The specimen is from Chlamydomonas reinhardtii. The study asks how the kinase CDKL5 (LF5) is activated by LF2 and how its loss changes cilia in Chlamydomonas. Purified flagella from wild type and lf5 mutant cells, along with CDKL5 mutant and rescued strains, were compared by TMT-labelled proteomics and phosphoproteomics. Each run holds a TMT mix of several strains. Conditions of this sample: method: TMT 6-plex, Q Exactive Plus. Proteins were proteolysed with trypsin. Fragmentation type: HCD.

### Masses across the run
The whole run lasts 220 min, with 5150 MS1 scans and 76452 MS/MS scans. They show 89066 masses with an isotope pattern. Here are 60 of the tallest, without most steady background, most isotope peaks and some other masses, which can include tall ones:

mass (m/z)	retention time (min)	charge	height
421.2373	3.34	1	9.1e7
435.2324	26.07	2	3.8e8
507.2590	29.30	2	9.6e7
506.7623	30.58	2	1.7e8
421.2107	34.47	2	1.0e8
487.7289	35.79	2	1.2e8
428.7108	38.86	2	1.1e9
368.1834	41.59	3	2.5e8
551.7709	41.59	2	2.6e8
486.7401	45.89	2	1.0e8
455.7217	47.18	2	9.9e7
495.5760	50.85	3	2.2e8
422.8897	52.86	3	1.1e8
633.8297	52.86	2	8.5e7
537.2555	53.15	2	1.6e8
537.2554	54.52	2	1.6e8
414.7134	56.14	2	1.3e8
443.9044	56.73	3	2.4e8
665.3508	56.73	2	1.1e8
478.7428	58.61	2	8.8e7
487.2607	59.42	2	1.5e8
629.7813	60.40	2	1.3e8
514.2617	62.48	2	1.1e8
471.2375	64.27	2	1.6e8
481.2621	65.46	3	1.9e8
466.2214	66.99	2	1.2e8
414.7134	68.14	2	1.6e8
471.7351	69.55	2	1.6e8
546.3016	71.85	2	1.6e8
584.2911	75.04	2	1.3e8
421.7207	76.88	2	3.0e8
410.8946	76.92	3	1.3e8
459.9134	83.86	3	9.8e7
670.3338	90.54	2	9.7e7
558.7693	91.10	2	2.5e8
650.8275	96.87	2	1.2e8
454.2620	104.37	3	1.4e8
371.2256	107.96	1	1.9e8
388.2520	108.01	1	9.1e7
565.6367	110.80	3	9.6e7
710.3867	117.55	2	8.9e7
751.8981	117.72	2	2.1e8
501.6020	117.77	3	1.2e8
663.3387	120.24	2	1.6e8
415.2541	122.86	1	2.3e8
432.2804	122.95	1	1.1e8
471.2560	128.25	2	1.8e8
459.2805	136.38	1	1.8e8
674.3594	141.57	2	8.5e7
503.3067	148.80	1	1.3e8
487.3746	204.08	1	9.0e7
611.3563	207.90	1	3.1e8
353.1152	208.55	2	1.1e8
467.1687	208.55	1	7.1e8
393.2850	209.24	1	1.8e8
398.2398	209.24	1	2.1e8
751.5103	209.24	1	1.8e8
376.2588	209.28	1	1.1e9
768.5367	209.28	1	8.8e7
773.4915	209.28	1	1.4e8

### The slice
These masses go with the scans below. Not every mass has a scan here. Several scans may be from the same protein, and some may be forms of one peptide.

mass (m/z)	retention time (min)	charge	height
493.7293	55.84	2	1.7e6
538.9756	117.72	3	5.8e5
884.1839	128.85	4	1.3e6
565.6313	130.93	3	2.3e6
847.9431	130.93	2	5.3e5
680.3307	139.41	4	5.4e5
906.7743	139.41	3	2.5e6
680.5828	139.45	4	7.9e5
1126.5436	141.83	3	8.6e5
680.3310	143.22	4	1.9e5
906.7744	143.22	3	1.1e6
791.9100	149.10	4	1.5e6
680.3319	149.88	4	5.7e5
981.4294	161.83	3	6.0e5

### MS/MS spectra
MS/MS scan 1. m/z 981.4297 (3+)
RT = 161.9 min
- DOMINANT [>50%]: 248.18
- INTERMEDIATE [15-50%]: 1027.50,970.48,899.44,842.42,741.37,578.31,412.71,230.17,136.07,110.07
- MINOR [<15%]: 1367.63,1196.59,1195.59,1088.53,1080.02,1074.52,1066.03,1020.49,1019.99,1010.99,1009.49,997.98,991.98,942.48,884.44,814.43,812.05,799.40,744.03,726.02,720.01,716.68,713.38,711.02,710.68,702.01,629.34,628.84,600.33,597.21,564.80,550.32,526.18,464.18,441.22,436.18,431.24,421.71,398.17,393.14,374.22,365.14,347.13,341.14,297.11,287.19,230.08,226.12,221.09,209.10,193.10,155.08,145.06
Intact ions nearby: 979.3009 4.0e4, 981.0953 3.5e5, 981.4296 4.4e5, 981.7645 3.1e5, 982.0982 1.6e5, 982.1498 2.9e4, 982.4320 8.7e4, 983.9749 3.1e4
Best match: no reliable match

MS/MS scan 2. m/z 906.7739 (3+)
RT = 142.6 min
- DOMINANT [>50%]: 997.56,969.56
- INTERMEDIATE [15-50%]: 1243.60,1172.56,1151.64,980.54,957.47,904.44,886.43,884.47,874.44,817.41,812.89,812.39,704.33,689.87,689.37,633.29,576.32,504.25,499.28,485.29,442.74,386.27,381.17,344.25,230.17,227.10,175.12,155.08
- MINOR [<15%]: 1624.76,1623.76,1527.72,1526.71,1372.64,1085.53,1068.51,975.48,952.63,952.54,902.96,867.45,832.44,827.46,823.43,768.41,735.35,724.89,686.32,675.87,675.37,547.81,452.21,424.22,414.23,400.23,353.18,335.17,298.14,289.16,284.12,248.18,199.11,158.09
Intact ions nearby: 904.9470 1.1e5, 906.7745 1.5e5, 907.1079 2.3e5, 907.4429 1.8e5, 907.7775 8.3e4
Best match: [TMT6plex]-RPSQEGLPGPEASQAS[Phospho]LAESQGGR - probable; alternatively [TMT6plex]-RPSQEGLPGPEAS[Phospho]QASLAESQGGR - outside chance
The peaks do not settle the modification site.
Fragment ions (best match):
PG internal: 155.08
y1-NH3: 158.09
y1: 175.12
PE-CO internal: 199.11
PE internal: 227.10
cleaved tag: 230.17
GPE internal: 284.12
y3: 289.16
PEA internal: 298.14
PGPE internal: 381.17
b1: 386.27
b5^2: 414.23
b6^2: 442.74
PGPEA internal: 452.21
b7^2: 499.28
y5: 504.25
b8^2: 547.81
b9^2: 576.32
y6: 633.29
y7-H2O: 686.32
b11^2: 689.37
b11^2 M+1: 689.87
y7: 704.33
b12^2: 724.89
y15-H3PO4^2: 735.35
b13^2: 768.41
y17-H3PO4^2: 812.39
y17-H3PO4^2 M+1: 812.89
y8: 817.41
b14-H2O^2: 823.43
b5: 827.46
b14^2: 832.44
b6-NH3: 867.45
b6: 884.47
y9-H3PO4: 886.43
y10-H3PO4: 957.47
a7: 969.56
b7-NH3: 980.54
b7: 997.56
y11-H3PO4: 1085.53
b9: 1151.64
y12-H3PO4: 1172.56
y13-H3PO4: 1243.60
y14-H3PO4: 1372.64
y16-H3PO4: 1526.71
y16-H3PO4 M+1: 1527.72
y17-H3PO4: 1623.76
y17-H3PO4 M+1: 1624.76

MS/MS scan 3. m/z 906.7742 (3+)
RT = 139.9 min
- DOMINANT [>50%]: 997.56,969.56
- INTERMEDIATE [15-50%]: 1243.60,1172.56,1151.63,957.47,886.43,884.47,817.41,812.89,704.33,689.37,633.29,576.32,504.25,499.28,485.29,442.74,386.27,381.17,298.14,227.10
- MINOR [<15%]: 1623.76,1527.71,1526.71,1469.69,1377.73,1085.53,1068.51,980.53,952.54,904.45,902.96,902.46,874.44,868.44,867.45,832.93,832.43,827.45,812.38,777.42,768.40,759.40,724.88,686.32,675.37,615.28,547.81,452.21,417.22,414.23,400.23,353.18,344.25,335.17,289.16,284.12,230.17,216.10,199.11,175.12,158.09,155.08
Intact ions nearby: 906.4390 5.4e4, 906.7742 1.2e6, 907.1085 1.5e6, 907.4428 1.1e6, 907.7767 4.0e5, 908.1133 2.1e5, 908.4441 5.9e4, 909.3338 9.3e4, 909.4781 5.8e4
Same precursor as scan 2, but 3 min earlier. Shared peaks include that scan's b13^2, b14^2, y1, y3, y5, y6, y7 and y8.
Best match: [TMT6plex]-RPSQEGLPGPEASQAS[Phospho]LAESQGGR - secure
Fragment ions:
PG internal: 155.08
y1-NH3: 158.09
y1: 175.12
PE-CO internal: 199.11
SQ internal: 216.10
PE internal: 227.10
cleaved tag: 230.17
GPE internal: 284.12
y3: 289.16
PEA internal: 298.14
PGPE internal: 381.17
b1: 386.27
b5^2: 414.23
y4: 417.22
b6^2: 442.74
PGPEA internal: 452.21
b7^2: 499.28
y5: 504.25
b8^2: 547.81
b9^2: 576.32
y6-H2O: 615.28
y6: 633.29
y7-H2O: 686.32
b11^2: 689.37
y7: 704.33
b12^2: 724.88
b13-H2O^2: 759.40
b13^2: 768.40
y17-H3PO4^2: 812.38
y17-H3PO4^2 M+1: 812.89
y8: 817.41
b5: 827.45
b14^2: 832.43
b14^2 M+1: 832.93
b6-NH3: 867.45
b6: 884.47
y9-H3PO4: 886.43
b16-H3PO4^2: 902.46
b16-H3PO4^2 M+1: 902.96
y10-H3PO4: 957.47
a7: 969.56
b7-NH3: 980.53
b7: 997.56
y11-H3PO4: 1085.53
b9: 1151.63
y12-H3PO4: 1172.56
y13-H3PO4: 1243.60
b11: 1377.73
y15-H3PO4: 1469.69
y16-H3PO4: 1526.71
y16-H3PO4 M+1: 1527.71
y17-H3PO4: 1623.76

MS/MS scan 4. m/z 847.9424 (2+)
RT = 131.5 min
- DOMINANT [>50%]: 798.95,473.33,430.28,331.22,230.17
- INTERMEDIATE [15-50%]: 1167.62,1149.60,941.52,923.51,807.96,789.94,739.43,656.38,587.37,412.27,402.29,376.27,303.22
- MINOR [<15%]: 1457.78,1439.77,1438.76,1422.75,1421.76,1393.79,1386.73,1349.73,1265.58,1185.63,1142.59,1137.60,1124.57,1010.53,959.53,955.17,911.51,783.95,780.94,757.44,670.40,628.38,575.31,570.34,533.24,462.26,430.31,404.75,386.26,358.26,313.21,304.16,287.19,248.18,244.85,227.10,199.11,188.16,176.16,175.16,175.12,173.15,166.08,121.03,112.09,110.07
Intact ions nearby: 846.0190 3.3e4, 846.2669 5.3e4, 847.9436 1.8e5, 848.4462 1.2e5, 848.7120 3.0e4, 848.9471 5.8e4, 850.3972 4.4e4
Best match: [TMT6plex]-TVPEPSST[Phospho]NPK[TMT6plex] - uncertain; alternatively [TMT6plex]-TVPEPSS[Phospho]TNPK[TMT6plex] - outside chance; alternatively [TMT6plex]-TVPEPS[Phospho]STNPK[TMT6plex] - outside chance
The peaks do not settle the modification site.
Fragment ions (best match):
PE-CO internal: 199.11
PE internal: 227.10
cleaved tag: 230.17
a1: 303.22
b1: 331.22
y1-H2O: 358.26
y1: 376.27
a2: 402.29
b2-H2O: 412.27
b2: 430.28
y2: 473.33
y3-NH3: 570.34
y3: 587.37
a4: 628.38
b4: 656.38
y4-H3PO4: 670.40
y5-H3PO4: 757.44
prec-H3PO4^2: 798.95
y7-H3PO4: 941.52
b8-H3PO4: 1010.53
b9-H3PO4: 1124.57
y9-H3PO4: 1167.62
y9: 1265.58

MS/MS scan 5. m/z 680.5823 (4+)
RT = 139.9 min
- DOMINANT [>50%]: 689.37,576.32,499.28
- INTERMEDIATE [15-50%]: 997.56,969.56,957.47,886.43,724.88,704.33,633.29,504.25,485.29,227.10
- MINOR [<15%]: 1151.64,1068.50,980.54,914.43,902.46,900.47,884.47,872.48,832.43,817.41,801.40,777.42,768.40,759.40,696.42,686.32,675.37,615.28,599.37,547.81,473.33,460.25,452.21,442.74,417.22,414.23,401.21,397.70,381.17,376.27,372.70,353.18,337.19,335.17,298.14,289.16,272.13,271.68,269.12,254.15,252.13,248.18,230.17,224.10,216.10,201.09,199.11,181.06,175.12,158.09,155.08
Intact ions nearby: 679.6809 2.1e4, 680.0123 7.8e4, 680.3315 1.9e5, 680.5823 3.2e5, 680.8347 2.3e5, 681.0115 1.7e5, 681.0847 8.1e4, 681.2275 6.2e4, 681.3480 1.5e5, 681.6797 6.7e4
Best match: [TMT6plex]-RPSQEGLPGPEASQAS[Phospho]LAESQGGR isolated at M+1 - secure
Fragment ions:
PG internal: 155.08
y1-NH3: 158.09
y1: 175.12
PE-CO internal: 199.11
EA internal: 201.09
SQ internal: 216.10
PE internal: 227.10
cleaved tag: 230.17
PGP internal: 252.13
y3-NH3: 272.13
y3: 289.16
PEA internal: 298.14
PGPE internal: 381.17
b5^2: 414.23
y4: 417.22
b6^2: 442.74
PGPEA internal: 452.21
b7^2: 499.28
y5: 504.25
b8^2: 547.81
b9^2: 576.32
y6-H2O: 615.28
y6: 633.29
y7-H2O: 686.32
b11^2: 689.37
y7: 704.33
b12^2: 724.88
b13-H2O^2: 759.40
b13^2: 768.40
y8: 817.41
b14^2: 832.43
b6: 884.47
y9-H3PO4: 886.43
b16-H3PO4^2: 902.46
y10-H3PO4: 957.47
a7: 969.56
b7-NH3: 980.54
b7: 997.56
b9: 1151.64

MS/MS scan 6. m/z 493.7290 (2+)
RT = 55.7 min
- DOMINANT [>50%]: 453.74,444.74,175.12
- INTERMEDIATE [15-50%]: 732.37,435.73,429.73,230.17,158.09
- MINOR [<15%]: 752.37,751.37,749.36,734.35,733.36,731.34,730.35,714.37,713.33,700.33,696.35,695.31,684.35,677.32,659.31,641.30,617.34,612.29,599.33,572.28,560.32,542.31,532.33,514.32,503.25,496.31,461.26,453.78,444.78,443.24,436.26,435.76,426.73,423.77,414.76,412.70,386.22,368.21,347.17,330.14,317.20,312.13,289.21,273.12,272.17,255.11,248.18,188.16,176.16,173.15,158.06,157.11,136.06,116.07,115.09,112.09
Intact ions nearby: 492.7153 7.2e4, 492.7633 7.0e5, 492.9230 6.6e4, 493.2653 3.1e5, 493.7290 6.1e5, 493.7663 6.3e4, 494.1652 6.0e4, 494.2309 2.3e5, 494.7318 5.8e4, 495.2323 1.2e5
Best match: [TMT6plex]-SS[Phospho]GVGDR - secure
Fragment ions:
immonium R-NH3: 112.09
y1-H2O: 157.11
y1-NH3: 158.09
y1: 175.12
cleaved tag: 230.17
y2-NH3: 273.12
a1: 289.21
b1: 317.20
y3-NH3: 330.14
y3: 347.17
b2-H3PO4: 386.22
b3-H3PO4: 443.24
prec-H3PO4^2: 444.74
y5: 503.25
b4-H3PO4: 542.31
y6-H3PO4: 572.28
b5-H3PO4: 599.33
b6-H3PO4: 714.37

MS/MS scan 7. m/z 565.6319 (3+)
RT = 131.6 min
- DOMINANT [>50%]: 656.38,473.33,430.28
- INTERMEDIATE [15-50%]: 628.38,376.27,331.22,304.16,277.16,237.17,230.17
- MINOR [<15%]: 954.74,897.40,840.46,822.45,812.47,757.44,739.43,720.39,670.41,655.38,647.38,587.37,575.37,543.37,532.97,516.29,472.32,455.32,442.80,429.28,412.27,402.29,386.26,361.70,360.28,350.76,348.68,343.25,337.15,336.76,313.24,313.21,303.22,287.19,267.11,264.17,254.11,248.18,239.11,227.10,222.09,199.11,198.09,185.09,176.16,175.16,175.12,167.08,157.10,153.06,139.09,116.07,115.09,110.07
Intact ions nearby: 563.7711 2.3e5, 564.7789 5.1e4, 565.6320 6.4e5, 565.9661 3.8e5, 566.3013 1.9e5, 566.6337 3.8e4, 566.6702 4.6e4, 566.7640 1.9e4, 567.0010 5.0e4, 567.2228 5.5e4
Best match: [TMT6plex]-TVPEPSST[Phospho]NPK[TMT6plex] - probable; alternatively [TMT6plex]-TVPEPSS[Phospho]TNPK[TMT6plex] - outside chance
The peaks do not settle the modification site.
Fragment ions (best match):
PS-CO internal: 157.10
PS-H2O internal: 167.08
PS internal: 185.09
PE-CO internal: 199.11
PE internal: 227.10
cleaved tag: 230.17
y2^2: 237.17
a1: 303.22
b1: 331.22
y1: 376.27
a2: 402.29
b2-H2O: 412.27
b2: 430.28
y2-H2O: 455.32
y2: 473.33
prec-H3PO4^3: 532.97
y3: 587.37
a4: 628.38
b4: 656.38
y4-H3PO4: 670.41
y5-H3PO4: 757.44
a6: 812.47
b6-H2O: 822.45
b6: 840.46

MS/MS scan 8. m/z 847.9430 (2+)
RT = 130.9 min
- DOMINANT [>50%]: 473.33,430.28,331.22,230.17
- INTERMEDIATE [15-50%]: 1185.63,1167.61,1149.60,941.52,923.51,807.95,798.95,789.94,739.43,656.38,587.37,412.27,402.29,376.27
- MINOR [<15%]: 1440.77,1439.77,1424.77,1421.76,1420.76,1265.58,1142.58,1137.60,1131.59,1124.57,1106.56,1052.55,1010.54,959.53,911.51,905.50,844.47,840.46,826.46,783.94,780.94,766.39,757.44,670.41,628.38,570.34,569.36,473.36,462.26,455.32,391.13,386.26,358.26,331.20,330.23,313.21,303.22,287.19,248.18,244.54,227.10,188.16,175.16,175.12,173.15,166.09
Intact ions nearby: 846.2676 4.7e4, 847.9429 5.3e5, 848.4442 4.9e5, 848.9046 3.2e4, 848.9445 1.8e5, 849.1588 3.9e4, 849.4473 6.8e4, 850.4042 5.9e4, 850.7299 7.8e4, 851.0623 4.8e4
The same neutral mass as scan 7, in a different charge state. Recurring here: scan 7's b1, b2, b4, b6, y1, y2 and y3.
Best match: [TMT6plex]-TVPEPSST[Phospho]NPK[TMT6plex] - favoured; alternatively [TMT6plex]-TVPEPSS[Phospho]TNPK[TMT6plex] - outside chance
The peaks do not settle the modification site.
Fragment ions (best match):
PE internal: 227.10
cleaved tag: 230.17
a1: 303.22
b1: 331.22
y1-H2O: 358.26
y1: 376.27
a2: 402.29
b2-H2O: 412.27
b2: 430.28
y2-H2O: 455.32
y2: 473.33
y3-H2O: 569.36
y3-NH3: 570.34
y3: 587.37
a4: 628.38
b4: 656.38
y4-H3PO4: 670.41
y5-H3PO4: 757.44
prec-H3PO4^2: 798.95
b6: 840.46
y6-H3PO4: 844.47
y7-H3PO4: 941.52
b8-H3PO4: 1010.54
b9-H3PO4: 1124.57
y9-H3PO4: 1167.61
y9: 1265.58

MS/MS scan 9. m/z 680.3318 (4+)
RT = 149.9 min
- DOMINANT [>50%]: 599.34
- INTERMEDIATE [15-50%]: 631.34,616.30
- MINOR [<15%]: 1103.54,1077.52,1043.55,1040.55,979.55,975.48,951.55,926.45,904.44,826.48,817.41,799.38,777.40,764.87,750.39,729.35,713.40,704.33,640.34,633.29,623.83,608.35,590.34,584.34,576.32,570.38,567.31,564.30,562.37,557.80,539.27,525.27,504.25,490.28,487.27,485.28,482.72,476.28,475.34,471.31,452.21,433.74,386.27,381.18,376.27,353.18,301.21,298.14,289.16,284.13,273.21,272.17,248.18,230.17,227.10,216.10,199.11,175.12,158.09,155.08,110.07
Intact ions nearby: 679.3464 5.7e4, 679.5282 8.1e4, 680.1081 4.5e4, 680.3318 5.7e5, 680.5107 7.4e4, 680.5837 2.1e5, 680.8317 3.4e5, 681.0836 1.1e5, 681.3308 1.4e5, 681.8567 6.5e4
The same neutral mass as scan 2, at another charge, but 7 min later. A modification may sit on another residue here, which would move the fragments between the two sites. Shared peaks include scan 2's b1, y1, y3, y5, y6, y7 and y8.
Best match: [TMT6plex]-RPS[Phospho]QEGLPGPEASQASLAESQGGR - secure
Fragment ions:
y1-NH3: 158.09
y1: 175.12
cleaved tag: 230.17
y3: 289.16
PEA internal: 298.14
b4-NH3^2: 381.18
b1: 386.27
b6-H3PO4^2: 433.74
PGPEA internal: 452.21
b6^2: 482.72
b7-H3PO4^2: 490.28
y5: 504.25
b7^2: 539.27
b9-H3PO4^2: 567.31
b9^2: 616.30
y6: 633.29
y7: 704.33
b11^2: 729.35
b12^2: 764.87
b13-H2O^2: 799.38
y8: 817.41
y9: 904.44
y10: 975.48
b7-H3PO4: 979.55
b7: 1077.52
y11: 1103.54

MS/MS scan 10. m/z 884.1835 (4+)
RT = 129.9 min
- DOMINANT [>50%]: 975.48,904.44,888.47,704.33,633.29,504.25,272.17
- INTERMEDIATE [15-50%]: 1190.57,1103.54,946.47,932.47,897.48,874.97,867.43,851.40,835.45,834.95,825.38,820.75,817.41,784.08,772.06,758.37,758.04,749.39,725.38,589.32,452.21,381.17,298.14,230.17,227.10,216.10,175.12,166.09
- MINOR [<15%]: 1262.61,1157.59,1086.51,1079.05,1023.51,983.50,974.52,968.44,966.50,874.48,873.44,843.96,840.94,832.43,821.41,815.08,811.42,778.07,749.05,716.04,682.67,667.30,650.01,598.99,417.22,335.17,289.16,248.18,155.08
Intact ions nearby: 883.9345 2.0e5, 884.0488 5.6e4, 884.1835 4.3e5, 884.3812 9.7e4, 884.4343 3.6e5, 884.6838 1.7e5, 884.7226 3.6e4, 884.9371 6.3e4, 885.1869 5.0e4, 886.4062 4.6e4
Best match: [TMT6plex]-RSSGVGDRRPS[Phospho]QEGLPGPEASQASLAESQGGR isolated at M+1 - favoured; alternatively [TMT6plex]-RS[Phospho]SGVGDRRPSQEGLPGPEASQASLAESQGGR isolated at M+1 - outside chance; alternatively [TMT6plex]-RSS[Phospho]GVGDRRPSQEGLPGPEASQASLAESQGGR isolated at M+1 - outside chance
The peaks do not settle the modification site.
Fragment ions (best match):
PG internal: 155.08
y1: 175.12
SQ internal: 216.10
PE internal: 227.10
cleaved tag: 230.17
y3: 289.16
PEA internal: 298.14
PGPE internal: 381.17
y4: 417.22
PGPEA internal: 452.21
y5: 504.25
y6: 633.29
b17^3: 682.67
y7: 704.33
b19^3: 758.04
b19^3 M+1: 758.37
y8: 817.41
b14-H3PO4^2: 840.94
b7: 888.47
b15-H3PO4^2: 897.48
y9: 904.44
b15^2: 946.47
b17-H3PO4^2: 974.52
y10: 975.48
b17^2: 1023.51
y11-NH3: 1086.51
y11: 1103.54
y12: 1190.57

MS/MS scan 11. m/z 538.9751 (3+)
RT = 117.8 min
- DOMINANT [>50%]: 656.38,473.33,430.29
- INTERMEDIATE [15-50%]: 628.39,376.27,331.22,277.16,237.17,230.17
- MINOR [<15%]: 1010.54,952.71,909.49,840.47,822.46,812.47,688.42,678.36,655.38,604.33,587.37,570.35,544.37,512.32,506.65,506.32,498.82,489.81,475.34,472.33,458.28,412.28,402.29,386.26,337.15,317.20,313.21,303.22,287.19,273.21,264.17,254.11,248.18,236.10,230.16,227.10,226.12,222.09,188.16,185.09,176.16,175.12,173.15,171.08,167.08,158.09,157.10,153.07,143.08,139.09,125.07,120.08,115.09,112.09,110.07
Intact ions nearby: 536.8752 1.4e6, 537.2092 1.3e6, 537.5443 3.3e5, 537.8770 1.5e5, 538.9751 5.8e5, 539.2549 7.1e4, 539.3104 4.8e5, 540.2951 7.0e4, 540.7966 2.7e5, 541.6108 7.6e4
Against scan 7, this peptide measures about 79.97 Da lighter. Recurring here: scan 7's b1, b2, b4, b6, y1, y2, y2^2 and y3.
Best match: [TMT6plex]-TVPEPSSTNPK[TMT6plex] - secure
Fragment ions:
PS-CO internal: 157.10
PS-H2O internal: 167.08
PS internal: 185.09
PE internal: 227.10
cleaved tag: 230.17
y2^2: 237.17
a1: 303.22
b1: 331.22
y1: 376.27
a2: 402.29
b2-H2O: 412.28
b2: 430.29
y2: 473.33
y3-NH3: 570.35
y3: 587.37
a4: 628.39
b4: 656.38
y4: 688.42
a6: 812.47
b6-H2O: 822.46
b6: 840.47
b7-H2O: 909.49
b8-H2O: 1010.54

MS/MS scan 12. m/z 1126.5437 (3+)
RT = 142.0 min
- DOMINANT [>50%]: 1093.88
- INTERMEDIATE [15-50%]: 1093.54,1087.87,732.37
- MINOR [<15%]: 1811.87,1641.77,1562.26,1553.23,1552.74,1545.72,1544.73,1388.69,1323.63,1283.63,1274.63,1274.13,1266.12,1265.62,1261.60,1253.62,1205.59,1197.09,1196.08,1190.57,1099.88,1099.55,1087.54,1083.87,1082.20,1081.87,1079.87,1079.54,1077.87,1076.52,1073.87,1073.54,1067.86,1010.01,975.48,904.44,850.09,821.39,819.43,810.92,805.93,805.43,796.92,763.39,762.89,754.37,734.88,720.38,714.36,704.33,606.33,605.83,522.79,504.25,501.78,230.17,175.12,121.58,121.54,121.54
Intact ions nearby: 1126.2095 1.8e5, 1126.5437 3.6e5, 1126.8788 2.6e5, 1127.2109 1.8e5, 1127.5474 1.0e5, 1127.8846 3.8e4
Best match: [TMT6plex]-SSGVGDRRPS[Phospho]QEGLPGPEASQASLAESQGGR isolated at M+1 - secure
Fragment ions:
y1: 175.12
cleaved tag: 230.17
y5: 504.25
b8^2: 522.79
b10-H3PO4^2: 605.83
b10-H3PO4^2 M+1: 606.33
y7: 704.33
b6-H2O: 714.36
b6: 732.37
b13-H3PO4^2: 762.89
b13-H3PO4^2 M+1: 763.39
b14-H3PO4^2: 819.43
y17^2: 821.39
y9: 904.44
y10: 975.48
prec-H3PO4^3: 1093.54
prec-H3PO4^3 M+1: 1093.88
y12: 1190.57
y24-H3PO4^2: 1196.08
y13: 1261.60
y25-H3PO4^2: 1274.13
y25-H3PO4^2 M+1: 1274.63
y16: 1544.73
y16 M+1: 1545.72
b30-H3PO4^2: 1552.74
b30-H3PO4^2 M+1: 1553.23
y17: 1641.77
y19: 1811.87

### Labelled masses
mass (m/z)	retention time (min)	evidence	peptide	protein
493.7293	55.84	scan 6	[TMT6plex]-SS[Phospho]GVGDR	ODA11
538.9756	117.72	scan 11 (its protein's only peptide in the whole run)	[TMT6plex]-TVPEPSSTNPK[TMT6plex]	Cilia- and flagella-associated protein 52 (A0A2K3D260) (rests on one peptide)
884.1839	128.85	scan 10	[TMT6plex]-RSSGVGDRRPS[Phospho]QEGLPGPEASQASLAESQGGR isolated at M+1 (site uncertain)	ODA11
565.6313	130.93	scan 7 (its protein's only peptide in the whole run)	[TMT6plex]-TVPEPSST[Phospho]NPK[TMT6plex] (site uncertain)	Cilia- and flagella-associated protein 52 (A0A2K3D260) (rests on one peptide)
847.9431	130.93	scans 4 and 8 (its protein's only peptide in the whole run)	[TMT6plex]-TVPEPSST[Phospho]NPK[TMT6plex] (site uncertain)	Cilia- and flagella-associated protein 52 (A0A2K3D260) (rests on one peptide)
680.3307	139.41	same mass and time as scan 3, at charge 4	[TMT6plex]-RPSQEGLPGPEASQAS[Phospho]LAESQGGR	ODA11
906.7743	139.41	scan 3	[TMT6plex]-RPSQEGLPGPEASQAS[Phospho]LAESQGGR	ODA11
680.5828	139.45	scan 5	[TMT6plex]-RPSQEGLPGPEASQAS[Phospho]LAESQGGR isolated at M+1	ODA11
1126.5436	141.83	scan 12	[TMT6plex]-SSGVGDRRPS[Phospho]QEGLPGPEASQASLAESQGGR isolated at M+1	ODA11
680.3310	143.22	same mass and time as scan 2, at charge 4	[TMT6plex]-RPSQEGLPGPEASQAS[Phospho]LAESQGGR (site uncertain)	ODA11
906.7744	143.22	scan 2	[TMT6plex]-RPSQEGLPGPEASQAS[Phospho]LAESQGGR (site uncertain)	ODA11
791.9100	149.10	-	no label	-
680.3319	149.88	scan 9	[TMT6plex]-RPS[Phospho]QEGLPGPEASQASLAESQGGR	ODA11
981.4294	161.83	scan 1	no label	-

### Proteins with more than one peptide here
- Scans 2, 3, 5, 6, 9, 10 and 12: 4 peptides of Dynein alpha chain, flagellar outer arm (ODA11, Q39610). These scans cover residues 3643-3674 of its 4499 residues.